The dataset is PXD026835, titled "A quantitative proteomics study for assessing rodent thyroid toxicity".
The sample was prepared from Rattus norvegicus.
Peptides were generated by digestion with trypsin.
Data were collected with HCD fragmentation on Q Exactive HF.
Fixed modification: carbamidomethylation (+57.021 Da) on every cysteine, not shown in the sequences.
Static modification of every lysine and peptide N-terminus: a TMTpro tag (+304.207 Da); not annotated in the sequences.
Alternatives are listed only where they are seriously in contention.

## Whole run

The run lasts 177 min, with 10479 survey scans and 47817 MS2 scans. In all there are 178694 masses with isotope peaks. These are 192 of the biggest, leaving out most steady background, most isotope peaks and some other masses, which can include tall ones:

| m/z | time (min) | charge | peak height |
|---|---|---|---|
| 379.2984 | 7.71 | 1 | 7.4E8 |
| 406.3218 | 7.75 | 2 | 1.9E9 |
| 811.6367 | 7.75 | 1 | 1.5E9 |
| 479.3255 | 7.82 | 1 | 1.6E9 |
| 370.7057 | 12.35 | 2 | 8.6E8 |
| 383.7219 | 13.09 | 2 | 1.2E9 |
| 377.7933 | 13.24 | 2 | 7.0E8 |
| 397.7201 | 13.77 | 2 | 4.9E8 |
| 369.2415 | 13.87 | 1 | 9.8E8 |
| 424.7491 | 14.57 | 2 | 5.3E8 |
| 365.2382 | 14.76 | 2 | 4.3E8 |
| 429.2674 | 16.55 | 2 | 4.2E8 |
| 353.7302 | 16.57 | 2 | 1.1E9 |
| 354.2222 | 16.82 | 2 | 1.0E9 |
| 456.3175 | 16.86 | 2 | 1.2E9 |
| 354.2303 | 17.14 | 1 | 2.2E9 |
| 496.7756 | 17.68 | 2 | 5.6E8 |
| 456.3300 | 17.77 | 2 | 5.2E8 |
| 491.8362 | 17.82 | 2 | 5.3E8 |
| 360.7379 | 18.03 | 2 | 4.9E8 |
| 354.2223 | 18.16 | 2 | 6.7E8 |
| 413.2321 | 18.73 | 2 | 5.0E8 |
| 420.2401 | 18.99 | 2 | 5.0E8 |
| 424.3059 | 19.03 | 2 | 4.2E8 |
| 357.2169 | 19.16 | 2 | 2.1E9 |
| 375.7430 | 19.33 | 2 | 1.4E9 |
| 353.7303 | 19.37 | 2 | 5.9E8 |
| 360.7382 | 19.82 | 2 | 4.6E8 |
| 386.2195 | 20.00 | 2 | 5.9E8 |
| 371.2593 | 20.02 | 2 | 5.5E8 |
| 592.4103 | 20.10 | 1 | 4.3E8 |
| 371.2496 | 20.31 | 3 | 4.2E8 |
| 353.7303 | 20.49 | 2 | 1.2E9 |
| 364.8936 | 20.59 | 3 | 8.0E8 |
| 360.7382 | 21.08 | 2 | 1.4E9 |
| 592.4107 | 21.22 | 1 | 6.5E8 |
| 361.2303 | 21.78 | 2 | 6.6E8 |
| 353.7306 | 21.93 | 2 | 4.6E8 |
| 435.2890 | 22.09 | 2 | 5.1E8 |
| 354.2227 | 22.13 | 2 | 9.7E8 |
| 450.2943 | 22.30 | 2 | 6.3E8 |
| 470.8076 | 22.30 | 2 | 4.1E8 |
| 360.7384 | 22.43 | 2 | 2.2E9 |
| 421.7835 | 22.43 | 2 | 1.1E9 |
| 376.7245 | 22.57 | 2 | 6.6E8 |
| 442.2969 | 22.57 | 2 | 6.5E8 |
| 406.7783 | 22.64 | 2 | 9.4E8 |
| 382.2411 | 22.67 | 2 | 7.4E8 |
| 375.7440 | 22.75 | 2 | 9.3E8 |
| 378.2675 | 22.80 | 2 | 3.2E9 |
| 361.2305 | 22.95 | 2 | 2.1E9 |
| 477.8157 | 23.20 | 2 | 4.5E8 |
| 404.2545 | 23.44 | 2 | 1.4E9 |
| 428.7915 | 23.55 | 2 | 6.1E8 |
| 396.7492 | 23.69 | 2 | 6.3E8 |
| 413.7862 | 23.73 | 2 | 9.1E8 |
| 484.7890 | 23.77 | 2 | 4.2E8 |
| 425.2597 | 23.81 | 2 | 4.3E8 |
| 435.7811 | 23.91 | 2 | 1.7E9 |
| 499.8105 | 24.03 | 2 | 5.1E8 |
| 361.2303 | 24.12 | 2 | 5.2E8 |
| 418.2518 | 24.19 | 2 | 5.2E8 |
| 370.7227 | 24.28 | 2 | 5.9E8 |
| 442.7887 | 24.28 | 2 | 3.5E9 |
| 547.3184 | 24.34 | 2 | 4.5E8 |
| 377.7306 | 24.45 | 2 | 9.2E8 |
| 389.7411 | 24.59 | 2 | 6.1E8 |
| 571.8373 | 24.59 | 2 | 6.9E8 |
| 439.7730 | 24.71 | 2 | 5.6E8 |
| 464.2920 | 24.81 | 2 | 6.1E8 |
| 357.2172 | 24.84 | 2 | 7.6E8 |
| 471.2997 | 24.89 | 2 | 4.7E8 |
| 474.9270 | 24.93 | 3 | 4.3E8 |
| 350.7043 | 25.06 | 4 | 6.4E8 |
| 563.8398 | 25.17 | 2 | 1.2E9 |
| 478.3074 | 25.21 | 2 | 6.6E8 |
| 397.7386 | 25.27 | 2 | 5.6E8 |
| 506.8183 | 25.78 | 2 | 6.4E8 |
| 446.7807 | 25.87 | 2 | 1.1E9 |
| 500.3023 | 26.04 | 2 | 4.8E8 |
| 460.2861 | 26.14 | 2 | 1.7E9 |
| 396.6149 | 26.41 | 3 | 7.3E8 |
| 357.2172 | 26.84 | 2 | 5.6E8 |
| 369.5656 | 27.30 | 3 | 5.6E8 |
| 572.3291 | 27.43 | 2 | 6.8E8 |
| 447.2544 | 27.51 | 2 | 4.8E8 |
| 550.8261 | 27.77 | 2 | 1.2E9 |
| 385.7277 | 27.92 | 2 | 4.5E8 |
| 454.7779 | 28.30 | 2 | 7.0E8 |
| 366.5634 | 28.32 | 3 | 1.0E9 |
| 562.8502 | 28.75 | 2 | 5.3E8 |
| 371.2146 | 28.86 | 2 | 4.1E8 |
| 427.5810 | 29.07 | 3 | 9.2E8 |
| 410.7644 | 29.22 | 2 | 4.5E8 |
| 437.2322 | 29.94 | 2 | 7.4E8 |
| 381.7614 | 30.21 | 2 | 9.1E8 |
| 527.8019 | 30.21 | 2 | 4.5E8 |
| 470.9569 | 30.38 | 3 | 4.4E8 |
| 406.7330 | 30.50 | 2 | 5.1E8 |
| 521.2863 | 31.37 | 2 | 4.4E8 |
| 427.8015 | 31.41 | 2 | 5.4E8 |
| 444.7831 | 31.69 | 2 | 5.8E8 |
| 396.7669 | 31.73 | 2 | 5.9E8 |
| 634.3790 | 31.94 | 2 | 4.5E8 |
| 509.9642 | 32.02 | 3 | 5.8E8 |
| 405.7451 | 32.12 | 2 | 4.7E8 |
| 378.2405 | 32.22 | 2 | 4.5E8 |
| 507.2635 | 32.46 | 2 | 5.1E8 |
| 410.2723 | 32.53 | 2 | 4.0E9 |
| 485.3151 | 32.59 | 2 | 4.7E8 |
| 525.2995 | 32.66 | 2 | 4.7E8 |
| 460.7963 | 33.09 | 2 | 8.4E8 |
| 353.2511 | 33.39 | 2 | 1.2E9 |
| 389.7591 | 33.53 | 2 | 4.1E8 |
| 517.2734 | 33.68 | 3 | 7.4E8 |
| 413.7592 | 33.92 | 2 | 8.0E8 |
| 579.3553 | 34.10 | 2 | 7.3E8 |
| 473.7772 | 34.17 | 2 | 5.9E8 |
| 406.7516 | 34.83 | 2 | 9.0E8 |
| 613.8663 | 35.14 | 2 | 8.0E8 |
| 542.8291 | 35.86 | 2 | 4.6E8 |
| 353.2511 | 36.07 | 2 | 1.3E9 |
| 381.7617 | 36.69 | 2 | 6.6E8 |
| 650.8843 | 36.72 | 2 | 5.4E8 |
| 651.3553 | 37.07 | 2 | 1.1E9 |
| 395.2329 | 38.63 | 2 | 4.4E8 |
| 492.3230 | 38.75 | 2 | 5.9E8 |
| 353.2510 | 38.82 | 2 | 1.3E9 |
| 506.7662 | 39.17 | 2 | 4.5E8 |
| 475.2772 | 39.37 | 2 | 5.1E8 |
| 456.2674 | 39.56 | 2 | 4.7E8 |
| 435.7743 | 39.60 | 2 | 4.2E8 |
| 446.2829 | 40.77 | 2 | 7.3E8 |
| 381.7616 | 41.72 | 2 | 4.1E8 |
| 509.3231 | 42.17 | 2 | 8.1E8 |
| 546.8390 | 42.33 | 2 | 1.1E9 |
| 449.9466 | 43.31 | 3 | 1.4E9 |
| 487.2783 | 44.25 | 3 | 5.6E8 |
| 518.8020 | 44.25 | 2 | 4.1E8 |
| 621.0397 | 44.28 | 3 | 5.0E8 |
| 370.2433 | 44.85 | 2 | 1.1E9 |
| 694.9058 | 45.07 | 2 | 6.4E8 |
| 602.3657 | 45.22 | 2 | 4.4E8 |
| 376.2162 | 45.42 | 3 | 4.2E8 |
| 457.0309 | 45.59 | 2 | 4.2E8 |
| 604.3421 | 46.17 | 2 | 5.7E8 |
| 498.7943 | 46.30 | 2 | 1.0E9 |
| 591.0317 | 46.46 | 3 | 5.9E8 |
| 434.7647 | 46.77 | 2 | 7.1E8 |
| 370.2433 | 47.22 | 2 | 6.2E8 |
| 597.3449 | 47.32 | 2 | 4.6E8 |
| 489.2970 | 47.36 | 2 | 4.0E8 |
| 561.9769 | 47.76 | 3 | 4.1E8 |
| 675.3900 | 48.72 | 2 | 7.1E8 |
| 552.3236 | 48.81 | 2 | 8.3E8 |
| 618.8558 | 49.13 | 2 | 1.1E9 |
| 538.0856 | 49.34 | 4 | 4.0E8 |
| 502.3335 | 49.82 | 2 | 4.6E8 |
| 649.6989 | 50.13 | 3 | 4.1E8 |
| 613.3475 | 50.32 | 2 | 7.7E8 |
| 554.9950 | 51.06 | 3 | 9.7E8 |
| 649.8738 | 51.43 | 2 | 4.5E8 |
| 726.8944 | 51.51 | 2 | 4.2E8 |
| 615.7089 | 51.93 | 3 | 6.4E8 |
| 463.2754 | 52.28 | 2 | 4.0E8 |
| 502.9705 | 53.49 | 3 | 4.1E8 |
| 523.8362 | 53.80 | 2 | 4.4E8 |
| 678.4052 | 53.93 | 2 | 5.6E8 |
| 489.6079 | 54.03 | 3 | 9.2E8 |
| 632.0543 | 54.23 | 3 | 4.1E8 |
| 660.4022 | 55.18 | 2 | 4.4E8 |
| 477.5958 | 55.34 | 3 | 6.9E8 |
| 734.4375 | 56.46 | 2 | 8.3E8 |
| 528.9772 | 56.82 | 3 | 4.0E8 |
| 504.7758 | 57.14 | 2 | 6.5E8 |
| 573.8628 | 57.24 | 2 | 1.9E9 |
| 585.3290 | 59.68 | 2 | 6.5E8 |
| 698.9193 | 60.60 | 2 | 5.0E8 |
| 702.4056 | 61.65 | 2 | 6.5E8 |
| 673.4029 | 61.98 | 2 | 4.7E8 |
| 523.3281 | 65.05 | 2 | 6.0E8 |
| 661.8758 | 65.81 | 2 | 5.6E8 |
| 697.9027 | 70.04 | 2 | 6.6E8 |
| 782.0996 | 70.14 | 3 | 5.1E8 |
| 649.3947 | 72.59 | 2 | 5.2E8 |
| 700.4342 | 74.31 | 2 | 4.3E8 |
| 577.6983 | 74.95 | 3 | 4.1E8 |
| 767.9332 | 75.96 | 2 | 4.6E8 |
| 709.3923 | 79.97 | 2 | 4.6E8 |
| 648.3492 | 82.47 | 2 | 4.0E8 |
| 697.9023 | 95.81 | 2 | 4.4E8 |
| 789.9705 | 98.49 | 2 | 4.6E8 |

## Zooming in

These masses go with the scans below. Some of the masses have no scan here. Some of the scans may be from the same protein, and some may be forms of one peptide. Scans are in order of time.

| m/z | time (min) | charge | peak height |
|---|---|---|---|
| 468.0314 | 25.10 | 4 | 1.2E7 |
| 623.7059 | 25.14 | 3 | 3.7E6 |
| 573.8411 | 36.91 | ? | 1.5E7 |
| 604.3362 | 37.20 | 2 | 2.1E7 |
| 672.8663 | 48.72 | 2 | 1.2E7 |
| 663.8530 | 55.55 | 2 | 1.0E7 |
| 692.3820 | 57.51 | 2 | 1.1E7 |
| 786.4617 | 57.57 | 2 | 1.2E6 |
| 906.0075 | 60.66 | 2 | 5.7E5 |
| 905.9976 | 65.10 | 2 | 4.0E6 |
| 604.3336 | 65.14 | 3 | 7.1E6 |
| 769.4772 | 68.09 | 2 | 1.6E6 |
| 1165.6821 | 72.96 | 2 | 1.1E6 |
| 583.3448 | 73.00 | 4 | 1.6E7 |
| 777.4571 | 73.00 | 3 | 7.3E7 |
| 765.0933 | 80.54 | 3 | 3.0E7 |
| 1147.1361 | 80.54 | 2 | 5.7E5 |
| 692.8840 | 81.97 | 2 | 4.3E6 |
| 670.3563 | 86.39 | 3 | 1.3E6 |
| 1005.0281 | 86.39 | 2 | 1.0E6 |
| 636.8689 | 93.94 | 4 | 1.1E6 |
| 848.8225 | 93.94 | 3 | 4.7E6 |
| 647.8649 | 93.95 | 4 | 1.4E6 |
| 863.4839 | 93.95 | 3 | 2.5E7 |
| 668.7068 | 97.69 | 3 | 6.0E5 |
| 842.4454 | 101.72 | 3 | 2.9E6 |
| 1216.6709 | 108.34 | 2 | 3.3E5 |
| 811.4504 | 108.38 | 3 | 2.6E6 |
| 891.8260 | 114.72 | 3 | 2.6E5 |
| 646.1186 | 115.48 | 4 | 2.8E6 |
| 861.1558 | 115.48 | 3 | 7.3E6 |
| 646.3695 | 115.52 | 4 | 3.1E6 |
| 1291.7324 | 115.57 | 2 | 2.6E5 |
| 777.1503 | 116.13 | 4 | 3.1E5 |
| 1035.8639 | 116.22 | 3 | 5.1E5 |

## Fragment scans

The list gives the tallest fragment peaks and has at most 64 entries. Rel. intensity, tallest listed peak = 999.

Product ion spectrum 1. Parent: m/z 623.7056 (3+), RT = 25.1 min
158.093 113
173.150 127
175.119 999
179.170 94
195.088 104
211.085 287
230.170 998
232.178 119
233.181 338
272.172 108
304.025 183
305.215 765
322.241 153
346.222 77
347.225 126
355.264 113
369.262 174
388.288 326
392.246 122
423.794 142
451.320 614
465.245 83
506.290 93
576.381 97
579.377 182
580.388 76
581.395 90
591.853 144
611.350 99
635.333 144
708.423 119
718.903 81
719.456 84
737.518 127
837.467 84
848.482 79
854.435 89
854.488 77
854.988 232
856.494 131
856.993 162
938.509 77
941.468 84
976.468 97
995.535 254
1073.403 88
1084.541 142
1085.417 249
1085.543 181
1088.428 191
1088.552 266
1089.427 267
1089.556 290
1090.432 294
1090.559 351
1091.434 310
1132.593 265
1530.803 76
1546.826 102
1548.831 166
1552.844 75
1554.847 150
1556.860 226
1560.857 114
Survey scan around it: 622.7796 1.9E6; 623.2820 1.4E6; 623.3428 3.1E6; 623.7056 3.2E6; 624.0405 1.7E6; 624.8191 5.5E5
Call: KHGTEEQK, high, 90%
From: Short/branched chain specific acyl-CoA dehydrogenase, mitochondrial (Acadsb, P70584)
Peak identities: 305.215 [whole tag] | 369.262 [b1^2] | 451.320 [y1] | 579.377 [y2] | 708.423 [y3] | 737.518 [b1] | 837.467 [y4] | 938.509 [y5] | 995.535 [y6] | 1132.593 [y7]

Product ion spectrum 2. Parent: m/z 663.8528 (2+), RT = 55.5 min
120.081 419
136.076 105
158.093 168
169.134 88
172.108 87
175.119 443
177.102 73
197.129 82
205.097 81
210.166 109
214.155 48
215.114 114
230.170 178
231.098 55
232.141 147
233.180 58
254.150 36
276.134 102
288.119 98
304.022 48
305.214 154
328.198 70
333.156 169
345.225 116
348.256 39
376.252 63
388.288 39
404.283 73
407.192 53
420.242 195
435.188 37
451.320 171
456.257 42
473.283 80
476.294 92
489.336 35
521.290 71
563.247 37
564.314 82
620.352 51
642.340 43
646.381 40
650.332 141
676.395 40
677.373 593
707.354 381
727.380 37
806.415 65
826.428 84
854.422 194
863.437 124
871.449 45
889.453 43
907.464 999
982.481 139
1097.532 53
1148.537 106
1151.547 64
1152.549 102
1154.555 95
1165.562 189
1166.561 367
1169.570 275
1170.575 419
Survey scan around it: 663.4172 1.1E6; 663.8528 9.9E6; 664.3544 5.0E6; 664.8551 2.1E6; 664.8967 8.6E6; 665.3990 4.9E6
Call: DTEGFQIGR, very high, 99%
From: Short/branched chain specific acyl-CoA dehydrogenase, mitochondrial (Acadsb, P70584)
Peak identities: 120.081 [Imm-F] | 158.093 [y1-NH3] | 175.119 [y1] | 177.102 [GF-CO internal] | 205.097 [GF internal] | 215.114 [y2-NH3] | 231.098 [TE internal] | 232.141 [y2] | 276.134 [FQ internal] | 288.119 [TEG internal] | 305.214 [whole tag] | 328.198 [y3-NH3] | 333.156 [GFQ internal] | 345.225 [y3] | 420.242 [b1] | 435.188 [TEGF internal] | 456.257 [y4-NH3] | 473.283 [y4] | 521.290 [b2] | 620.352 [y5] | 650.332 [b3] | 677.373 [y6] | 707.354 [b4] | 806.415 [y7] | 826.428 [a5] | 854.422 [b5] | 889.453 [y8-H2O] | 907.464 [y8] | 982.481 [b6]

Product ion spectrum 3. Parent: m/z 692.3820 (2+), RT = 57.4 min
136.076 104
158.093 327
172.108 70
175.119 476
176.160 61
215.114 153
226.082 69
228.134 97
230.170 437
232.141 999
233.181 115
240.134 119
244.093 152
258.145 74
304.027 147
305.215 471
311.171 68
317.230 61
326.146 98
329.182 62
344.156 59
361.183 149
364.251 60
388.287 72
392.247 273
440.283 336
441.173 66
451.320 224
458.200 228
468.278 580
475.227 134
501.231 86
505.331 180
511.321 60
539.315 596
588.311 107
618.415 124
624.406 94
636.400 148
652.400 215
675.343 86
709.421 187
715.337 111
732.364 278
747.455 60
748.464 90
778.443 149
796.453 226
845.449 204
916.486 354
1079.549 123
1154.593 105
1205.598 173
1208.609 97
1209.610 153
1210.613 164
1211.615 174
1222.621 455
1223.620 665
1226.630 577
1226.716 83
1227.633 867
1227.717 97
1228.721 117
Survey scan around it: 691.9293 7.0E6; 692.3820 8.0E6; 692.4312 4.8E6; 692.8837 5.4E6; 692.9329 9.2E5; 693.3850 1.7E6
Call: YAIGSLNEGR, very high, 99%
From: Short/branched chain specific acyl-CoA dehydrogenase, mitochondrial (Acadsb, P70584)
Peak identities: 136.076 [Imm-Y] | 158.093 [y1-NH3] | 175.119 [y1] | 215.114 [y2-NH3] | 226.082 [NE-H2O internal] | 228.134 [LN internal] | 232.141 [y2] | 240.134 [IGS-H2O internal] | 244.093 [NE internal] | 258.145 [IGS internal] | 305.215 [whole tag] | 329.182 [AIGS internal] | 344.156 [y3-NH3] | 361.183 [y3] | 440.283 [a1] | 458.200 [y4-NH3] | 468.278 [b1] | 475.227 [y4] | 511.321 [a2] | 539.315 [b2] | 588.311 [y5] | 624.406 [a3] | 652.400 [b3] | 675.343 [y6] | 709.421 [b4] | 715.337 [y7-NH3] | 732.364 [y7] | 778.443 [b5-H2O] | 796.453 [b5] | 845.449 [y8] | 916.486 [y9]

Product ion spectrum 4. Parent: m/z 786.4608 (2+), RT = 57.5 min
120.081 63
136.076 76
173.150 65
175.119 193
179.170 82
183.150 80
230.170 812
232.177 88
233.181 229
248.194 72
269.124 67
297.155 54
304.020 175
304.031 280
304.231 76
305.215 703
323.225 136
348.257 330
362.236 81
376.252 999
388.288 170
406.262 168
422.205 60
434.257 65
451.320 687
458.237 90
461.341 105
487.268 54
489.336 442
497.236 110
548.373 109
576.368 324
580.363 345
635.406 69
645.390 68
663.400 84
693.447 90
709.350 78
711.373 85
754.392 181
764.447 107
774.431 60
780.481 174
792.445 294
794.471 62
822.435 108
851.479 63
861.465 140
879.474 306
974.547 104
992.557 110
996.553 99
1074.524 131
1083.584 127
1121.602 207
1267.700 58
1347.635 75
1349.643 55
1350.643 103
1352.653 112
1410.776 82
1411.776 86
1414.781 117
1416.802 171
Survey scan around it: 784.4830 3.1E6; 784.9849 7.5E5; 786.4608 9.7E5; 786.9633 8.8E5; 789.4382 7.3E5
Call: ALSSESIEK, very high, 99%
From: [Pyruvate dehydrogenase (acetyl-transferring)] kinase isozyme 4, mitochondrial (Pdk4, O54937)
Peak identities: 305.215 [whole tag] | 348.257 [a1] | 376.252 [b1] | 451.320 [y1] | 461.341 [a2] | 489.336 [b2] | 548.373 [a3] | 576.368 [b3] | 580.363 [y2] | 635.406 [a4] | 645.390 [b4-H2O] | 663.400 [b4] | 693.447 [y3] | 764.447 [a5] | 774.431 [b5-H2O] | 780.481 [y4] | 792.445 [b5] | 851.479 [a6] | 861.465 [b6-H2O] | 879.474 [b6] | 974.547 [b7-H2O] | 992.557 [b7] | 996.553 [y6] | 1083.584 [y7] | 1121.602 [b8]

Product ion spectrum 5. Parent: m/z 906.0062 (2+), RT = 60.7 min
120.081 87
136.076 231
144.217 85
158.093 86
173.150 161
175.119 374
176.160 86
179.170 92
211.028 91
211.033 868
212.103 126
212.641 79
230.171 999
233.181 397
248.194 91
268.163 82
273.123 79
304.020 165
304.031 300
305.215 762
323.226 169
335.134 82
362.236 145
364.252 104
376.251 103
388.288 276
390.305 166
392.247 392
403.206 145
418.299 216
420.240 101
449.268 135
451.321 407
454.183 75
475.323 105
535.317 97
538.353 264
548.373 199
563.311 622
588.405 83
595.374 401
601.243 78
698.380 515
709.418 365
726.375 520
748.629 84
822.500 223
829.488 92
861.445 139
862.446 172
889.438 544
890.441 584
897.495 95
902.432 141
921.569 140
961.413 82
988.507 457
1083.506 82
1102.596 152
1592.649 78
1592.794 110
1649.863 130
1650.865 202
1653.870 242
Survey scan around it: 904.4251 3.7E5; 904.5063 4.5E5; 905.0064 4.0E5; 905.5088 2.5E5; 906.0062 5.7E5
Call: SGNYYVINGSK via the M+1 peak, very high, 99%
From: Short/branched chain specific acyl-CoA dehydrogenase, mitochondrial (Acadsb, P70584)
Peak identities: 136.076 [Imm-Y] | 305.215 [whole tag] | 335.134 [GNY internal] | 364.252 [a1] | 392.247 [b1] | 449.268 [b2] | 451.321 [y1] | 535.317 [a3] | 538.353 [y2] | 563.311 [b3] | 595.374 [y3] | 698.380 [a4] | 709.418 [y4] | 726.375 [b4] | 822.500 [y5] | 861.445 [a5] | 862.446 [a5 13C] | 889.438 [b5] | 890.441 [b5 13C] | 921.569 [y6] | 988.507 [b6]

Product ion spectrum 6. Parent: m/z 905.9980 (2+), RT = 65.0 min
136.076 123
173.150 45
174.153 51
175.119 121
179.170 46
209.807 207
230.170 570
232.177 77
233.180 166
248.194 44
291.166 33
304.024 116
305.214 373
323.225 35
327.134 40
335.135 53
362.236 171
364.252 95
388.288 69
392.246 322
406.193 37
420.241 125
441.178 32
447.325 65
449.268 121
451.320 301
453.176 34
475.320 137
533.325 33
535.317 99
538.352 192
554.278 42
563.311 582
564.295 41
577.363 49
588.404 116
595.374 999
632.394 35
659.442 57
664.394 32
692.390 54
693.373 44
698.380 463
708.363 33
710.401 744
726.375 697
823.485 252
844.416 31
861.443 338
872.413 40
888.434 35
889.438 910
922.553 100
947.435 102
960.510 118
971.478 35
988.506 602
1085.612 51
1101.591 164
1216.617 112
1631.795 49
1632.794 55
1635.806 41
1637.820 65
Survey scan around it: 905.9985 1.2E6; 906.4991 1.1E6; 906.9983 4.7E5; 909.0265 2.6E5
Call: SGNYYVIN[Deamidated]GSK, very high, 99%
From: Short/branched chain specific acyl-CoA dehydrogenase, mitochondrial (Acadsb, P70584)
Peak identities: 136.076 [Imm-Y] | 305.214 [whole tag] | 327.134 [YY internal] | 335.135 [GNY internal] | 364.252 [a1] | 392.246 [b1] | 441.178 [NYY internal] | 449.268 [b2] | 451.320 [y1] | 535.317 [a3] | 538.352 [y2] | 563.311 [b3] | 577.363 [y3-H2O] | 595.374 [y3] | 692.390 [y4-H2O] | 693.373 [y4-NH3] | 698.380 [a4] | 708.363 [b4-H2O] | 710.401 [y4] | 726.375 [b4] | 823.485 [y5] | 861.443 [a5] | 872.413 [b5-NH3] | 889.438 [b5] | 922.553 [y6] | 960.510 [a6] | 971.478 [b6-NH3] | 988.506 [b6] | 1085.612 [y7] | 1101.591 [b7] | 1216.617 [b8]

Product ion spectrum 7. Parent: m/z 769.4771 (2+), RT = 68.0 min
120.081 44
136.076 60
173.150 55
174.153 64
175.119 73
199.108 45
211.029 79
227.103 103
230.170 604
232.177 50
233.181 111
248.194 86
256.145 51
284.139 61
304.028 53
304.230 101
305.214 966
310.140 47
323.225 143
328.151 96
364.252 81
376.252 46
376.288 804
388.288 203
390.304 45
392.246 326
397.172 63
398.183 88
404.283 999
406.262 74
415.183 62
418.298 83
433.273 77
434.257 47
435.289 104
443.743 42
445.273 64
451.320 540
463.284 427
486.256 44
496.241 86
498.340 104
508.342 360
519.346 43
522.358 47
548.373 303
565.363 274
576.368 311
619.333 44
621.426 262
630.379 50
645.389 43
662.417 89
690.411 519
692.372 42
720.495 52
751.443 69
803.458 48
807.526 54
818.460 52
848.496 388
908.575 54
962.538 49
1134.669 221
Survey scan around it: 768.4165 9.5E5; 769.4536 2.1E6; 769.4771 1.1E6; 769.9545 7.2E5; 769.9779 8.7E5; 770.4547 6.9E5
Call: VPETSVLGK, very high, 99%
From: Short/branched chain specific acyl-CoA dehydrogenase, mitochondrial (Acadsb, P70584)
Peak identities: 305.214 [whole tag] | 310.140 [PET-H2O internal] | 328.151 [PET internal] | 376.288 [a1] | 404.283 [b1] | 415.183 [PETS internal] | 451.320 [y1] | 508.342 [y2] | 621.426 [y3] | 630.379 [b3] | 720.495 [y4] | 807.526 [y5] | 818.460 [b5] | 908.575 [y6] | 1134.669 [y8]

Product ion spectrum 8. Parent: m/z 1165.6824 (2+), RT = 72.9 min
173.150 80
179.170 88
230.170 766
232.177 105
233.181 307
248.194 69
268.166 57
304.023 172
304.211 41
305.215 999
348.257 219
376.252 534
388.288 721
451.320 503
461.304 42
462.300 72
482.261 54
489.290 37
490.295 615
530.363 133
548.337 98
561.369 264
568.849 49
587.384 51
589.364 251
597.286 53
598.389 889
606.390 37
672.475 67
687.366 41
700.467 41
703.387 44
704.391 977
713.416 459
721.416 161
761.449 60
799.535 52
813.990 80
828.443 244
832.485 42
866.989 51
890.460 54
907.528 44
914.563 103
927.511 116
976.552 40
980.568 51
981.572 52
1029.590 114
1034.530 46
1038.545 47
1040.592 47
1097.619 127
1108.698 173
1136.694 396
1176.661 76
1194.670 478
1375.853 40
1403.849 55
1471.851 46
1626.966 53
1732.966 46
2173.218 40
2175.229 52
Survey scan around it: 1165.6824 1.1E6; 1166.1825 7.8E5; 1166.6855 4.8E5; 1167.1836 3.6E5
Call: ANVDKPGLVDDFK, very high, 99%
From: ATP synthase peripheral stalk subunit d, mitochondrial (Atp5pd, P31399)
Peak identities: 268.166 [PGL internal] | 305.215 [whole tag] | 348.257 [a1] | 376.252 [b1] | 451.320 [y1] | 462.300 [a2] | 482.261 [PGLVD internal] | 490.295 [b2] | 530.363 [KP internal] | 548.337 [DK internal] | 561.369 [a3] | 587.384 [KPG internal] | 589.364 [b3] | 597.286 [PGLVDD internal] | 598.389 [y2] | 687.366 [b4-NH3] | 700.467 [KPGL internal] | 704.391 [b4] | 713.416 [y3] | 761.449 [NVDK internal] | 813.990 [y9^2] | 828.443 [y4] | 866.989 [b11^2] | 927.511 [y5] | 1040.592 [y6] | 1097.619 [y7] | 1108.698 [a5] | 1136.694 [b5] | 1176.661 [y8-H2O] | 1194.670 [y8] | 1375.853 [a8] | 1403.849 [b8] | 1626.966 [y9] | 1732.966 [b11]

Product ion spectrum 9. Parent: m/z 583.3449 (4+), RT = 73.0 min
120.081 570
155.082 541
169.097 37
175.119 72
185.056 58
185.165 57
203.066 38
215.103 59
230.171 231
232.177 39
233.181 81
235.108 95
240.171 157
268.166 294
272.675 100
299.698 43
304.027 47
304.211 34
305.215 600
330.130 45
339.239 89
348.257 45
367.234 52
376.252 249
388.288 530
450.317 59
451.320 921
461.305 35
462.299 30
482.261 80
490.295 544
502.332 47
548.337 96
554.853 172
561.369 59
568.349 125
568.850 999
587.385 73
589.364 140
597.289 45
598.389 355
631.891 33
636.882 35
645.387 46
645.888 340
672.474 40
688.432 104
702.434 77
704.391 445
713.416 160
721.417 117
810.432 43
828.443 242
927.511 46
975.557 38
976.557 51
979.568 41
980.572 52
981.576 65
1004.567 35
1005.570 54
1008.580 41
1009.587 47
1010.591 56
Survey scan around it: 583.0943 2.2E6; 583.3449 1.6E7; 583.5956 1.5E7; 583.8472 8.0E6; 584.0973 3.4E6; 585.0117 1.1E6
Same neutral mass as scan 8, in a different charge state and at about the same time. Shared peaks include that scan's b2, b3, b4, y1, y2, y3, y4 and y5.
Call: ANVDKPGLVDDFK, very high, 99%
From: ATP synthase peripheral stalk subunit d, mitochondrial (Atp5pd, P31399)
Peak identities: 120.081 [Imm-F] | 155.082 [PG internal] | 215.103 [VD internal] | 268.166 [PGL internal] | 299.698 [y2^2] | 305.215 [whole tag] | 330.130 [VDD internal] | 348.257 [a1] | 367.234 [PGLV internal] | 376.252 [b1] | 451.320 [y1] | 462.299 [a2] | 482.261 [PGLVD internal] | 490.295 [b2] | 548.337 [DK internal] | 561.369 [a3] | 568.850 [b5^2] | 587.385 [KPG internal] | 589.364 [b3] | 597.289 [PGLVDD internal] | 598.389 [y2] | 636.882 [b7-H2O^2] | 645.387 [DKP internal] | 645.888 [b7^2] | 702.434 [b8^2] | 704.391 [b4] | 713.416 [y3] | 810.432 [y4-H2O] | 828.443 [y4] | 927.511 [y5]

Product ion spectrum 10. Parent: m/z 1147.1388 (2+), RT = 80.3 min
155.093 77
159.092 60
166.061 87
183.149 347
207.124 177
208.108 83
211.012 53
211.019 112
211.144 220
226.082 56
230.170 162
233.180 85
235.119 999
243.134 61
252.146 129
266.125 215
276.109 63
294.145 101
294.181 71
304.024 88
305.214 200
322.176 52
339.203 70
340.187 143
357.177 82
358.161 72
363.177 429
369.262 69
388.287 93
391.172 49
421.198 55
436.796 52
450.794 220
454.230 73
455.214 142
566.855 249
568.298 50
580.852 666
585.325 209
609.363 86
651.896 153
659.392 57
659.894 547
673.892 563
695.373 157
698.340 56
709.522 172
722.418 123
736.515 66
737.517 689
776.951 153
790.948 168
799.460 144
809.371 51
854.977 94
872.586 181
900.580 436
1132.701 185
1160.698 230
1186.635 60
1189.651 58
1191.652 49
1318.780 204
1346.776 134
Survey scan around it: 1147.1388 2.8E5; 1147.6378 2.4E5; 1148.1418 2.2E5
Call: KYPYWPHQPIENL, very high, 98%
From: ATP synthase peripheral stalk subunit d, mitochondrial (Atp5pd, P31399)
Peak identities: 159.092 [Imm-W] | 305.214 [whole tag] | 322.176 [PIE-H2O internal] | 339.203 [QPI internal] | 340.187 [PIE internal] | 357.177 [y3-H2O] | 358.161 [y3-NH3] | 363.177 [PHQ internal] | 421.198 [WPH internal] | 454.230 [PIEN internal] | 568.298 [y5-NH3] | 585.325 [y5] | 695.373 [y6-H2O] | 709.522 [a1] | 722.418 [b6^2] | 737.517 [b1] | 790.948 [b7^2] | 809.371 [PYWPHQ internal] | 854.977 [b8^2] | 872.586 [a2] | 900.580 [b2] | 1132.701 [a4] | 1160.698 [b4] | 1318.780 [a5] | 1346.776 [b5]

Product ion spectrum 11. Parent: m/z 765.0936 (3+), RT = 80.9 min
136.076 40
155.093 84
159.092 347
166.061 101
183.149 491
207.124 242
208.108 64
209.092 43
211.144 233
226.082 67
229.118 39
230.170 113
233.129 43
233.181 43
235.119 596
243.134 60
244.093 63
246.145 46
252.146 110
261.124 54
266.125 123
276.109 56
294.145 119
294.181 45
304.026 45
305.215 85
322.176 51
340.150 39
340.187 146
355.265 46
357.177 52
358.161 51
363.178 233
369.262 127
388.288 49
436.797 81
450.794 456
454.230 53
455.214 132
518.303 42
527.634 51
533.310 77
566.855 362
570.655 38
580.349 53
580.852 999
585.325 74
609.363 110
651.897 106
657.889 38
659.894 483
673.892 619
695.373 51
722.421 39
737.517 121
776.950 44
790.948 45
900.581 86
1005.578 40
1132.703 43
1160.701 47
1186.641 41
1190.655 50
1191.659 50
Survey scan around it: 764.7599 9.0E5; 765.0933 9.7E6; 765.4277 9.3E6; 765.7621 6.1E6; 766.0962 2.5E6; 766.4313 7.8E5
The same neutral mass as scan 10, in a different charge state. Recurring here: that scan's b1, b2, b4, b6^2, b7^2 and y5.
Call: KYPYWPHQPIENL, very high, 99%
From: ATP synthase peripheral stalk subunit d, mitochondrial (Atp5pd, P31399)
Peak identities: 136.076 [Imm-Y] | 159.092 [Imm-W] | 229.118 [y2-NH3] | 246.145 [y2] | 305.215 [whole tag] | 322.176 [PIE-H2O internal] | 340.187 [PIE internal] | 357.177 [y3-H2O] | 358.161 [y3-NH3] | 363.178 [PHQ internal] | 369.262 [b1^2] | 450.794 [b2^2] | 454.230 [PIEN internal] | 580.852 [b4^2] | 585.325 [y5] | 673.892 [b5^2] | 695.373 [y6-H2O] | 722.421 [b6^2] | 737.517 [b1] | 790.948 [b7^2] | 900.581 [b2] | 1132.703 [a4] | 1160.701 [b4]

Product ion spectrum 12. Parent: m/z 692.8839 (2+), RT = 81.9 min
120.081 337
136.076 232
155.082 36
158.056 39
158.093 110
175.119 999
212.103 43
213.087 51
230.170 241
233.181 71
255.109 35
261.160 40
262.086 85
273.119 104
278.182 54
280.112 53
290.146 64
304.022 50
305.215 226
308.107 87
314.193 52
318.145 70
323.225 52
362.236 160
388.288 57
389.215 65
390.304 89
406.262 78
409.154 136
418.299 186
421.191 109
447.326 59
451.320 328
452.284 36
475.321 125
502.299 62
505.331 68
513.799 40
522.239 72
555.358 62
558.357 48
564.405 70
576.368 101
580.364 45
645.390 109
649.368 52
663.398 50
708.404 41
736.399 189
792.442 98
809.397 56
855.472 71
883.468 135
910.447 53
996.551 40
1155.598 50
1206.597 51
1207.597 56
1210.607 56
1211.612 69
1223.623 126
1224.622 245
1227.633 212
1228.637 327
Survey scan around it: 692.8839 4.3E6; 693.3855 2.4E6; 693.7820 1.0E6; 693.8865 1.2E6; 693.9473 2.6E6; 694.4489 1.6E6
Call: GITCFLVDR, very high, 99%
From: Short/branched chain specific acyl-CoA dehydrogenase, mitochondrial (Acadsb, P70584)
Peak identities: 120.081 [Imm-F] | 158.093 [y1-NH3] | 175.119 [y1] | 273.119 [y2-NH3] | 290.146 [y2] | 305.215 [whole tag] | 362.236 [b1] | 389.215 [y3] | 409.154 [TCF internal] | 421.191 [CFL internal] | 447.326 [a2] | 475.321 [b2] | 502.299 [y4] | 522.239 [ITCF internal] | 558.357 [b3-H2O] | 576.368 [b3] | 649.368 [y5] | 708.404 [a4] | 736.399 [b4] | 809.397 [y6] | 855.472 [a5] | 883.468 [b5] | 910.447 [y7] | 996.551 [b6]

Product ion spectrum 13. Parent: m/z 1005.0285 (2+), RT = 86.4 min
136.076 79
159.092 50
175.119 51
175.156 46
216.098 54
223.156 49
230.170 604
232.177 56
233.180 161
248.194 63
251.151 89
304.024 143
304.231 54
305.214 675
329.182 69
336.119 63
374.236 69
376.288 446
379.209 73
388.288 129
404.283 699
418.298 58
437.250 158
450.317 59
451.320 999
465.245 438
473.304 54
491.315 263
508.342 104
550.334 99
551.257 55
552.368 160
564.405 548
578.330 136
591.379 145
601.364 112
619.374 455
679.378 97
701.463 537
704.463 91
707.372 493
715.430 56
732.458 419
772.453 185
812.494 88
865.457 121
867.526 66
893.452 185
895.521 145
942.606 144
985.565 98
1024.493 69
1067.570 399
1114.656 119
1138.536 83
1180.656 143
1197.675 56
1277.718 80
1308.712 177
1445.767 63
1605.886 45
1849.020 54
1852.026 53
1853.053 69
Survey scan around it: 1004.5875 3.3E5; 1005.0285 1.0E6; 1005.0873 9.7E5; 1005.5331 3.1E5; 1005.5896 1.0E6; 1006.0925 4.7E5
Call: CIEWMGGVGYTK, very high, 99%
From: Short/branched chain specific acyl-CoA dehydrogenase, mitochondrial (Acadsb, P70584)
Peak identities: 136.076 [Imm-Y] | 159.092 [Imm-W] | 305.214 [whole tag] | 437.250 [a1] | 451.320 [y1] | 465.245 [b1] | 550.334 [a2] | 552.368 [y2] | 578.330 [b2] | 679.378 [a3] | 707.372 [b3] | 715.430 [y3] | 772.453 [y4] | 865.457 [a4] | 893.452 [b4] | 985.565 [y7] | 1024.493 [b5] | 1138.536 [b7]
Probably co-isolated: VSQLYGDLQHLK (2+, m/z 1005.09): 491.315 [b2] | 564.405 [y2] | 619.374 [b3] | 701.463 [y3] | 732.458 [b4] | 895.521 [b5] | 942.606 [y5] | 1067.570 [b7] | 1114.656 [y7] | 1180.656 [b8] | 1277.718 [y8] | 1308.712 [b9] | 1445.767 [b10] | 1605.886 [y11]

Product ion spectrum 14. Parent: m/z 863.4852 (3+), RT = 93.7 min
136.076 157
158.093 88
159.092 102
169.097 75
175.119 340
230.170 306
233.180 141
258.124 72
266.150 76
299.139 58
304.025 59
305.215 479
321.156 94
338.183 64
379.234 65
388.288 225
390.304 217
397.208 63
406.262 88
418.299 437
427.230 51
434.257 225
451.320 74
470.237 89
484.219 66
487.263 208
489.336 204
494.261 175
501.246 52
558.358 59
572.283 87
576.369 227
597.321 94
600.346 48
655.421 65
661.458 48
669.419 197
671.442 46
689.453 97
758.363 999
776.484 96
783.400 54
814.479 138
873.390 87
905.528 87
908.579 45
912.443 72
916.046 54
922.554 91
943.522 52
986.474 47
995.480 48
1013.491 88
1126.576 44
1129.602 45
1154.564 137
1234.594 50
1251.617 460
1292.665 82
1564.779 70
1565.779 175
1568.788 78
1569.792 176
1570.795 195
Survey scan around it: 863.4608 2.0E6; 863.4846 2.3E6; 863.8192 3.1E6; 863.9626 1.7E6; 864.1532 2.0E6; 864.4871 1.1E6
Call: LASLSEKPPAIDWAYYR, very high, 99%
From: ATP synthase peripheral stalk subunit d, mitochondrial (Atp5pd, P31399)
Peak identities: 136.076 [Imm-Y] | 158.093 [y1-NH3] | 159.092 [Imm-W] | 169.097 [PA internal] | 175.119 [y1] | 258.124 [WA internal] | 266.150 [PPA internal] | 305.215 [whole tag] | 321.156 [y2-NH3] | 338.183 [y2] | 379.234 [PPAI internal] | 390.304 [a1] | 397.208 [PAID internal] | 418.299 [b1] | 484.219 [y3-NH3] | 489.336 [b2] | 494.261 [PPAID internal] | 501.246 [y3] | 558.358 [b3-H2O] | 572.283 [y4] | 576.369 [b3] | 661.458 [a4] | 669.419 [b7^2] | 671.442 [b4-H2O] | 689.453 [b4] | 758.363 [y5] | 776.484 [b5] | 873.390 [y6] | 905.528 [b6] | 916.046 [b12^2] | 986.474 [y7] | 1154.564 [y9] | 1234.594 [y10-NH3] | 1251.617 [y10]

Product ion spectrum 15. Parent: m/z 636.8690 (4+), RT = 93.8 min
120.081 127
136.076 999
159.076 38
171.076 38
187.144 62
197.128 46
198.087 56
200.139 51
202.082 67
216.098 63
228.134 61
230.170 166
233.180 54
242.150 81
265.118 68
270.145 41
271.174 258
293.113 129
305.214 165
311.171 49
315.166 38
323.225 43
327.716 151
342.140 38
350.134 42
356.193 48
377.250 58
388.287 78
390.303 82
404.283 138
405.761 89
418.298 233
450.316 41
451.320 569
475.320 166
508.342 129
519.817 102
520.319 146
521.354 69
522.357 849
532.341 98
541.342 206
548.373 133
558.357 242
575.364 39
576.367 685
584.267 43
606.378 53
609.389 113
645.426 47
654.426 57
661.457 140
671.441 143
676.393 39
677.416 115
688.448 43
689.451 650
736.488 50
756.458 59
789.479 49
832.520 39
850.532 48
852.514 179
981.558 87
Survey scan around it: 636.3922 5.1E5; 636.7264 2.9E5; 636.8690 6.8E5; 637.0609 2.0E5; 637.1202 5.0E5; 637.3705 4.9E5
Call: IGTIYEGTSNIQLNTIAK, very high, 99%
From: Short/branched chain specific acyl-CoA dehydrogenase, mitochondrial (Acadsb, P70584)
Peak identities: 136.076 [Imm-Y] | 159.076 [GT internal] | 198.087 [NT-H2O internal] | 200.139 [NI-CO internal] | 202.082 [SN internal] | 216.098 [NT internal] | 228.134 [NI internal] | 242.150 [IQ internal] | 265.118 [YE-CO internal] | 293.113 [YE internal] | 305.214 [whole tag] | 315.166 [SNI internal] | 350.134 [YEG internal] | 356.193 [NIQ internal] | 390.303 [a1] | 418.298 [b1] | 451.320 [y1] | 475.320 [b2] | 522.357 [y2] | 548.373 [a3] | 558.357 [b3-H2O] | 576.367 [b3] | 661.457 [a4] | 671.441 [b4-H2O] | 689.451 [b4] | 736.488 [y4] | 832.520 [y5-H2O] | 850.532 [y5] | 852.514 [b5] | 981.558 [b6]

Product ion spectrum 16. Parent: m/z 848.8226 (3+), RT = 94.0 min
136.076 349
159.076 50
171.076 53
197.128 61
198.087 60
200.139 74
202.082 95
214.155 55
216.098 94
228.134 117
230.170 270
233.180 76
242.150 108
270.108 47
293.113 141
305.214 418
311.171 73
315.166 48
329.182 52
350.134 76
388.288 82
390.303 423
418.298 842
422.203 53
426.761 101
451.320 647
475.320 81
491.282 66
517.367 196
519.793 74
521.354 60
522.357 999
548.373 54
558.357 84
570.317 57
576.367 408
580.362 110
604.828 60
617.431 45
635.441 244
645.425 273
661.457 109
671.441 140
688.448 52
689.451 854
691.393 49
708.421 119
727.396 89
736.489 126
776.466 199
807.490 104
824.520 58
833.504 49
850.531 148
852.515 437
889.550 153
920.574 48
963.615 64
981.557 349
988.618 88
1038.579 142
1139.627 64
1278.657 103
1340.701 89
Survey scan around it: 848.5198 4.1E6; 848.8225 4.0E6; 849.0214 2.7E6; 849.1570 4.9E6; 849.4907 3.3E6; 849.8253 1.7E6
Same neutral mass as scan 15, at another charge and at about the same time. Shared peaks include that scan's b3, b4, b5, b6, y1, y2, y4 and y5.
Call: IGTIYEGTSNIQLNTIAK, very high, 99%
From: Short/branched chain specific acyl-CoA dehydrogenase, mitochondrial (Acadsb, P70584)
Peak identities: 136.076 [Imm-Y] | 159.076 [GT internal] | 198.087 [NT-H2O internal] | 200.139 [NI-CO internal] | 202.082 [SN internal] | 214.155 [IQ-CO internal] | 216.098 [NT internal] | 228.134 [NI internal] | 242.150 [IQ internal] | 293.113 [YE internal] | 305.214 [whole tag] | 311.171 [LNT-H2O internal] | 315.166 [SNI internal] | 329.182 [LNT internal] | 350.134 [YEG internal] | 390.303 [a1] | 418.298 [b1] | 451.320 [y1] | 475.320 [b2] | 522.357 [y2] | 548.373 [a3] | 558.357 [b3-H2O] | 576.367 [b3] | 617.431 [y3-H2O] | 635.441 [y3] | 661.457 [a4] | 671.441 [b4-H2O] | 689.451 [b4] | 736.489 [y4] | 824.520 [a5] | 833.504 [y5-NH3] | 850.531 [y5] | 852.515 [b5] | 963.615 [y6] | 981.557 [b6] | 1038.579 [b7] | 1139.627 [b8] | 1340.701 [b10]
Probably co-isolated: IVQMLVQEK (2+, m/z 848.52): 517.367 [b2] | 580.362 [y2] | 645.425 [b3] | 708.421 [y3] | 776.466 [b4] | 807.490 [y4] | 889.550 [b5] | 920.574 [y5] | 988.618 [b6]

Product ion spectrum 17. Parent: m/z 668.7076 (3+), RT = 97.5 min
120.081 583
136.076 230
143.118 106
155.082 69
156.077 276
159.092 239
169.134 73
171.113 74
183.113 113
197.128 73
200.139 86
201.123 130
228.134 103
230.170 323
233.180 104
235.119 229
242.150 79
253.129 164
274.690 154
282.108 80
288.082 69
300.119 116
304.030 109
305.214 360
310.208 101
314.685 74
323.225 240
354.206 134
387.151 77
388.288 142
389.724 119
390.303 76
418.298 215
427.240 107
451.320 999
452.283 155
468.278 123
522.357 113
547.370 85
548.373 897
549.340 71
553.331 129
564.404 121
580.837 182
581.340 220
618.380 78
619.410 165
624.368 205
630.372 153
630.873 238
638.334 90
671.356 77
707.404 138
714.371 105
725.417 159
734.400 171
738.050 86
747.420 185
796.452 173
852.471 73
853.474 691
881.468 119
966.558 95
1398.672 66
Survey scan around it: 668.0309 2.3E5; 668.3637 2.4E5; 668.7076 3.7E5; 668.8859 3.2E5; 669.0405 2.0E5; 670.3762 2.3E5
Call: unidentified

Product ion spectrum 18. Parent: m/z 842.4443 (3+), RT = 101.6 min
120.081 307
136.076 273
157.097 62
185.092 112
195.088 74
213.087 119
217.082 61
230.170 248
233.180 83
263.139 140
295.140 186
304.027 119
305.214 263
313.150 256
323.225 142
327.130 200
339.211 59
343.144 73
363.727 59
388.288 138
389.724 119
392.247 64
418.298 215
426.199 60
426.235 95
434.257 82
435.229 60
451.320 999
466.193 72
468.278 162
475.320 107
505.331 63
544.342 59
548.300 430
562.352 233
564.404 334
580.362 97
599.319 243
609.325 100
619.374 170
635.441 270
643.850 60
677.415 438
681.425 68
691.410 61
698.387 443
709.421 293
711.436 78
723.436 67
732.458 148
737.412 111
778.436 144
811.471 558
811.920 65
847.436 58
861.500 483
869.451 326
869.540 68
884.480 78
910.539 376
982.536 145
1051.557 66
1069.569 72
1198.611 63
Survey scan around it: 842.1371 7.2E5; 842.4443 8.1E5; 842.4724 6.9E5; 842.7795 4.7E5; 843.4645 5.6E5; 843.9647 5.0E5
Call: LGSFCLSEAGAGSDSFALK, very high, 99%
From: Short/branched chain specific acyl-CoA dehydrogenase, mitochondrial (Acadsb, P70584)
Peak identities: 120.081 [Imm-F] | 305.214 [whole tag] | 418.298 [b1] | 451.320 [y1] | 475.320 [b2] | 544.342 [b3-H2O] | 562.352 [b3] | 564.404 [y2] | 635.441 [y3] | 681.425 [a4] | 691.410 [b4-H2O] | 709.421 [b4] | 869.451 [b5] | 869.540 [y5] | 982.536 [b6] | 1051.557 [b7-H2O] | 1069.569 [b7] | 1198.611 [b8]

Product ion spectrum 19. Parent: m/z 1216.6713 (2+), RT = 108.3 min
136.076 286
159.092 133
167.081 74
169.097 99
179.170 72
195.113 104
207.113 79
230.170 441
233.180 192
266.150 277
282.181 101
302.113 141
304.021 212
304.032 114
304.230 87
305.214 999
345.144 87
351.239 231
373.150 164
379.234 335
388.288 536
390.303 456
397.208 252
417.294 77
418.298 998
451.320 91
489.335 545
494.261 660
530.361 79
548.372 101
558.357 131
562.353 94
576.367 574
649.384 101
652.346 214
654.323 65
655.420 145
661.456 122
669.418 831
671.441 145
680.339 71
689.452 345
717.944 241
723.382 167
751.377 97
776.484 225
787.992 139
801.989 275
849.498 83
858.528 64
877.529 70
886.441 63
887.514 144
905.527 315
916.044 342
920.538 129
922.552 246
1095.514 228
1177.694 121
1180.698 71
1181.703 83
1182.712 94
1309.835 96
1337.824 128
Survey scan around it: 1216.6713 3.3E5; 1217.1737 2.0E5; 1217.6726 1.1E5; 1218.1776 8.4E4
Compared with scan 14, the neutral mass is about 156.11 Da lighter. The peaks in common include that scan's b1, b2, b3, b4, b5, b6 and b12^2. Moved by the same mass: scan 14's y3 to 345.144 (y2 here), y10 to 1095.514 (y9 here).
Call: LASLSEKPPAIDWAYY, very high, 99%
From: ATP synthase peripheral stalk subunit d, mitochondrial (Atp5pd, P31399)
Peak identities: 136.076 [Imm-Y] | 159.092 [Imm-W] | 169.097 [PA internal] | 195.113 [PP internal] | 266.150 [PPA internal] | 282.181 [PAI internal] | 302.113 [DW internal] | 305.214 [whole tag] | 345.144 [y2] | 373.150 [DWA internal] | 379.234 [PPAI internal] | 390.303 [a1] | 397.208 [PAID internal] | 418.298 [b1] | 489.335 [b2] | 494.261 [PPAID internal] | 530.361 [KP internal] | 548.372 [a3] | 558.357 [b3-H2O] | 562.353 [EK internal] | 576.367 [b3] | 649.384 [SEK internal] | 654.323 [PAIDWA internal] | 661.456 [a4] | 671.441 [b4-H2O] | 680.339 [PPAIDW internal] | 689.452 [b4] | 717.944 [b8^2] | 776.484 [b5] | 801.989 [b10^2] | 858.528 [b11^2] | 877.529 [a6] | 887.514 [b6-H2O] | 905.527 [b6] | 916.044 [b12^2] | 1095.514 [y9] | 1309.835 [a7] | 1337.824 [b7]

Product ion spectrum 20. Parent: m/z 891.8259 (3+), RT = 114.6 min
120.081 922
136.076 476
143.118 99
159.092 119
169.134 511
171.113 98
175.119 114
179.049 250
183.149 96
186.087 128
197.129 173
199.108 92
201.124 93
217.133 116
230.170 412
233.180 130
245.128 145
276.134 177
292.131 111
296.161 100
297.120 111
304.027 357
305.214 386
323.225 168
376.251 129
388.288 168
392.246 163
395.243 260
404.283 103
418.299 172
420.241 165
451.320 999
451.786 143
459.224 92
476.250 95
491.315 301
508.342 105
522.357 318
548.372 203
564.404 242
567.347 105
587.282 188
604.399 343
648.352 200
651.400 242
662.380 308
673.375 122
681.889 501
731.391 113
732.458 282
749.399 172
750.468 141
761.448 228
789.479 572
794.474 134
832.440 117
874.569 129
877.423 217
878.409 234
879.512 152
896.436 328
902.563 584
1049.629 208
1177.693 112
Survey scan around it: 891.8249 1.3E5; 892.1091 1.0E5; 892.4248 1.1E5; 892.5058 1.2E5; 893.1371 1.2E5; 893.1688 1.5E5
Call: SVIQGLFQQGMMGIEVEAK, very high, 99%
From: Short/branched chain specific acyl-CoA dehydrogenase, mitochondrial (Acadsb, P70584)
Peak identities: 120.081 [Imm-F] | 305.214 [whole tag] | 392.246 [b1] | 451.320 [y1] | 491.315 [b2] | 522.357 [y2] | 604.399 [b3] | 651.400 [y3] | 732.458 [b4] | 750.468 [y4] | 789.479 [b5] | 874.569 [a6] | 879.512 [y5] | 902.563 [b6] | 1049.629 [b7] | 1177.693 [b8]

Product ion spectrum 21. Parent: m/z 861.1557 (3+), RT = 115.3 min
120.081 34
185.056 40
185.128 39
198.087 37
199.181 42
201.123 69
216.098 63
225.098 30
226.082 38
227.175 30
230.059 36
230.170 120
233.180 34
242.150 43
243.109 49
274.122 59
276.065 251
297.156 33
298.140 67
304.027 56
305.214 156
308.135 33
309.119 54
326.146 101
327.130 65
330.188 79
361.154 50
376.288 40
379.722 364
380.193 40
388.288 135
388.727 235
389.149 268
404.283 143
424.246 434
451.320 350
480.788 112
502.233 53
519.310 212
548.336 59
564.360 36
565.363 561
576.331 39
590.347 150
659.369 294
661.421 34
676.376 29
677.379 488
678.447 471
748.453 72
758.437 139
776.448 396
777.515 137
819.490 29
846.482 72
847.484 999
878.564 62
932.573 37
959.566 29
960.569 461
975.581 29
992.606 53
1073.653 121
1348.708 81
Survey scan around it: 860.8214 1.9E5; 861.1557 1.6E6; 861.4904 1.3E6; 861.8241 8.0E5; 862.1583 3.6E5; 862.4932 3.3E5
Call: VDASVALLCDIQNTVINK, very high, 99%
From: Short/branched chain specific acyl-CoA dehydrogenase, mitochondrial (Acadsb, P70584)
Peak identities: 185.128 [AL internal] | 198.087 [NT-H2O internal] | 199.181 [LL-CO internal] | 201.123 [TV internal] | 216.098 [NT internal] | 227.175 [LL internal] | 242.150 [IQ internal] | 243.109 [QN internal] | 274.122 [LC internal] | 276.065 [CD internal] | 305.214 [whole tag] | 376.288 [a1] | 389.149 [LCD internal] | 404.283 [b1] | 451.320 [y1] | 502.233 [LLCD internal] | 519.310 [b2] | 548.336 [y2-NH3] | 565.363 [y2] | 590.347 [b3] | 659.369 [b4-H2O] | 661.421 [y3-NH3] | 677.379 [b4] | 678.447 [y3] | 748.453 [a5] | 758.437 [b5-H2O] | 776.448 [b5] | 777.515 [y4] | 819.490 [a6] | 847.484 [b6] | 878.564 [y5] | 932.573 [a7] | 960.569 [b7] | 975.581 [y6-NH3] | 992.606 [y6] | 1073.653 [b8] | 1348.708 [b10]

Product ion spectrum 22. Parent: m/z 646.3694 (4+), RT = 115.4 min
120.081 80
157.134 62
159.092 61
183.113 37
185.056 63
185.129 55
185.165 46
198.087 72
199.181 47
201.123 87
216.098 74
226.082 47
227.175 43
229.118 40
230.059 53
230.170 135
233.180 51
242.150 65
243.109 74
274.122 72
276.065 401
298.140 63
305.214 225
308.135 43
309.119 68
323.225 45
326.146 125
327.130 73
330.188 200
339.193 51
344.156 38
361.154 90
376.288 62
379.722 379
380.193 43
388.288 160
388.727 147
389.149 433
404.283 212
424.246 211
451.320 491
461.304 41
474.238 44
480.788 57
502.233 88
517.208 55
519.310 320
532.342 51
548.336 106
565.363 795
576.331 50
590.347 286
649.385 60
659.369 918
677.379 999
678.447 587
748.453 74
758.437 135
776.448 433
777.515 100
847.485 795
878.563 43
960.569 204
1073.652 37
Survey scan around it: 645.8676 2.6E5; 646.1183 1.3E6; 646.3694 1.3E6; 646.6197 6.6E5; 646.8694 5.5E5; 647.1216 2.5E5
Call: VDASVALLCDIQNTVINK via the M+1 peak, very high, 99%
From: Short/branched chain specific acyl-CoA dehydrogenase, mitochondrial (Acadsb, P70584)
Peak identities: 157.134 [AL-CO internal] | 183.113 [TV-H2O internal] | 185.129 [AL internal] | 198.087 [NT-H2O internal] | 199.181 [LL-CO internal] | 201.123 [TV internal] | 216.098 [NT internal] | 227.175 [LL internal] | 229.118 [DI internal] | 242.150 [IQ internal] | 243.109 [QN internal] | 274.122 [LC internal] | 276.065 [CD internal] | 305.214 [whole tag] | 326.146 [QNT-H2O internal] | 344.156 [QNT internal] | 376.288 [a1] | 389.149 [LCD internal] | 404.283 [b1] | 451.320 [y1] | 502.233 [LLCD internal] | 517.208 [CDIQ internal] | 519.310 [b2] | 548.336 [y2-NH3] | 565.363 [y2] | 590.347 [b3] | 649.385 [a4] | 659.369 [b4-H2O] | 677.379 [b4] | 678.447 [y3] | 748.453 [a5] | 758.437 [b5-H2O] | 776.448 [b5] | 777.515 [y4] | 847.485 [b6] | 878.563 [y5] | 960.569 [b7] | 1073.652 [b8]

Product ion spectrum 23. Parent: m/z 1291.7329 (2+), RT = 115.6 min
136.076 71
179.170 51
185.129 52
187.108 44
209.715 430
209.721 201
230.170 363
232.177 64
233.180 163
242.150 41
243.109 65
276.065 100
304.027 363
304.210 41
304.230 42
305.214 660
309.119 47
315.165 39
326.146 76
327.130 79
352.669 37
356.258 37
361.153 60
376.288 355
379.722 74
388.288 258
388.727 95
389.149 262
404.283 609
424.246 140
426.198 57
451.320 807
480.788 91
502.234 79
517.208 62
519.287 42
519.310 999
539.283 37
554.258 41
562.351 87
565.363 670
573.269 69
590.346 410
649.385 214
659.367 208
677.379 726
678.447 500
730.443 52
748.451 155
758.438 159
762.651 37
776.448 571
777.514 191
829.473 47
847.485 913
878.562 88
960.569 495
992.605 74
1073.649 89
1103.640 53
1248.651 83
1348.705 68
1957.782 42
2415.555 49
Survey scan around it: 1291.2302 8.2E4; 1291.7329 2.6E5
Call: VDASVALLCDIQNTVINK via the M+1 peak, very high, 99%
From: Short/branched chain specific acyl-CoA dehydrogenase, mitochondrial (Acadsb, P70584)
Peak identities: 185.129 [AL internal] | 187.108 [SV internal] | 242.150 [IQ internal] | 243.109 [QN internal] | 276.065 [CD internal] | 305.214 [whole tag] | 315.165 [NTV internal] | 376.288 [a1] | 389.149 [LCD internal] | 404.283 [b1] | 451.320 [y1] | 502.234 [LLCD internal] | 517.208 [CDIQ internal] | 519.310 [b2] | 562.351 [a3] | 565.363 [y2] | 590.346 [b3] | 649.385 [a4] | 659.367 [b4-H2O] | 677.379 [b4] | 678.447 [y3] | 748.451 [a5] | 758.438 [b5-H2O] | 776.448 [b5] | 777.514 [y4] | 829.473 [b6-H2O] | 847.485 [b6] | 878.562 [y5] | 960.569 [b7] | 992.605 [y6] | 1073.649 [b8] | 1103.640 [y7-NH3] | 1348.705 [b10]

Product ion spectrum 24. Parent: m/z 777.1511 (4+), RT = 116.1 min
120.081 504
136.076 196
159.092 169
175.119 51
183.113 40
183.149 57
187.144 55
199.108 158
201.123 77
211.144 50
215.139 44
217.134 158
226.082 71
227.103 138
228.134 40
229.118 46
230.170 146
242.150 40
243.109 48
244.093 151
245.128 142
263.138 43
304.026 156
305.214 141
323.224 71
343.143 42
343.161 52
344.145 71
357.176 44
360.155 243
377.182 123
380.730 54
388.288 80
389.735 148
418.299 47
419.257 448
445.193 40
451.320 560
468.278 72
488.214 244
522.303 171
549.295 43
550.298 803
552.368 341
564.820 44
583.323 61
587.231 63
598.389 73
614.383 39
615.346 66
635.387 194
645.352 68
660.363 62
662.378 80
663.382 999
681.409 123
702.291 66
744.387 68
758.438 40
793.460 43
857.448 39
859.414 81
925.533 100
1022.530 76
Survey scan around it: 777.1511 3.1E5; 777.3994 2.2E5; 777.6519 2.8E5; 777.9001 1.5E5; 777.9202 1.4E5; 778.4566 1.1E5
Call: NMIPFDQMTIDDLNEVFPETK, high, 90%
From: ATP synthase peripheral stalk subunit d, mitochondrial (Atp5pd, P31399)
Peak identities: 120.081 [Imm-F] | 183.149 [IP-CO internal] | 187.144 [TI-CO internal] | 199.108 [PE-CO internal] | 201.123 [ID-CO internal] | 211.144 [IP internal] | 215.139 [TI internal] | 217.134 [PF-CO internal] | 227.103 [PE internal] | 228.134 [LN internal] | 229.118 [ID internal] | 244.093 [DQ internal] | 245.128 [PF internal] | 305.214 [whole tag] | 343.161 [DLN internal] | 344.145 [IDD internal] | 357.176 [LNE internal] | 360.155 [PFD internal] | 380.730 [y4-H2O^2] | 389.735 [y4^2] | 419.257 [b1] | 445.193 [TIDD internal] | 451.320 [y1] | 488.214 [PFDQ internal] | 522.303 [a2] | 550.298 [b2] | 552.368 [y2] | 635.387 [a3] | 663.382 [b3] | 681.409 [y3] | 925.533 [y5] | 1022.530 [b6]

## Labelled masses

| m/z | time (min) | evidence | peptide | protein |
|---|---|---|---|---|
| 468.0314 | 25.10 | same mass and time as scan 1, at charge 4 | KHGTEEQK | Acadsb |
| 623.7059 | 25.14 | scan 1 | KHGTEEQK | Acadsb |
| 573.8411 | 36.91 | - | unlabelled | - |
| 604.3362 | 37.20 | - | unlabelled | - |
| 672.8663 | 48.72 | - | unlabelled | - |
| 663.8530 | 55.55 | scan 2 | DTEGFQIGR | Acadsb |
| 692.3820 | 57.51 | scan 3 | YAIGSLNEGR | Acadsb |
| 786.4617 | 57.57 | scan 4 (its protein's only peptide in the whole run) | ALSSESIEK | Pdk4 (rests on one peptide) |
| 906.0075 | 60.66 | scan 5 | SGNYYVINGSK via the M+1 peak | Acadsb |
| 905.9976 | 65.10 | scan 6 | SGNYYVIN[Deamidated]GSK | Acadsb |
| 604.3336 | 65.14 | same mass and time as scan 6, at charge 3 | SGNYYVIN[Deamidated]GSK | Acadsb |
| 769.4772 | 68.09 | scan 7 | VPETSVLGK | Acadsb |
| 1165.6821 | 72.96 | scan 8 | ANVDKPGLVDDFK | Atp5pd |
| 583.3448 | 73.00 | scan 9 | ANVDKPGLVDDFK | Atp5pd |
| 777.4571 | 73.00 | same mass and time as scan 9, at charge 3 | ANVDKPGLVDDFK | Atp5pd |
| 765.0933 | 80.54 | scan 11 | KYPYWPHQPIENL | Atp5pd |
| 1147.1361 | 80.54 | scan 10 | KYPYWPHQPIENL | Atp5pd |
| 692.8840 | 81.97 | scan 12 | GITCFLVDR | Acadsb |
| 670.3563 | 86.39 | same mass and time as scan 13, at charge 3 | CIEWMGGVGYTK | Acadsb |
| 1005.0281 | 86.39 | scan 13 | CIEWMGGVGYTK | Acadsb |
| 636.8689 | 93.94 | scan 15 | IGTIYEGTSNIQLNTIAK | Acadsb |
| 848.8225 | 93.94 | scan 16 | IGTIYEGTSNIQLNTIAK | Acadsb |
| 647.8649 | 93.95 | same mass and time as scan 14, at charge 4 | LASLSEKPPAIDWAYYR | Atp5pd |
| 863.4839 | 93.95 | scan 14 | LASLSEKPPAIDWAYYR | Atp5pd |
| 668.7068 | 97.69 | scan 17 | unlabelled | - |
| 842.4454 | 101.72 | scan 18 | LGSFCLSEAGAGSDSFALK | Acadsb |
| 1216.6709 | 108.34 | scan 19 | LASLSEKPPAIDWAYY | Atp5pd |
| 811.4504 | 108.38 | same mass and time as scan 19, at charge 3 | LASLSEKPPAIDWAYY | Atp5pd |
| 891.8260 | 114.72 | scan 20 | SVIQGLFQQGMMGIEVEAK | Acadsb |
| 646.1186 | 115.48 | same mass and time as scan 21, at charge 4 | VDASVALLCDIQNTVINK | Acadsb |
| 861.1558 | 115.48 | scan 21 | VDASVALLCDIQNTVINK | Acadsb |
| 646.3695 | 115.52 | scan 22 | VDASVALLCDIQNTVINK via the M+1 peak | Acadsb |
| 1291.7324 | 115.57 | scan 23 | VDASVALLCDIQNTVINK via the M+1 peak | Acadsb |
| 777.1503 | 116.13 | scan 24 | NMIPFDQMTIDDLNEVFPETK | Atp5pd |
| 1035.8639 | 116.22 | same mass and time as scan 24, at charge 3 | NMIPFDQMTIDDLNEVFPETK | Atp5pd |

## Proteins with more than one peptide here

- Scans 1, 2, 3, 5, 6, 7, 12, 13, 15, 16, 18, 20, 21, 22 and 23: 11 peptides of Short/branched chain specific acyl-CoA dehydrogenase, mitochondrial (Acadsb, P70584). These scans cover residues 92-110, 131-148, 152-159, 171-189, 195-205, 231-248, 270-278, 285-294, 385-396 and 409-426 of its 432 residues.
- Scans 8, 9, 10, 11, 14, 19 and 24: 5 peptides of ATP synthase peripheral stalk subunit d, mitochondrial (Atp5pd, P31399). These scans cover residues 42-71, 124-144 and 149-161 of its 161 residues.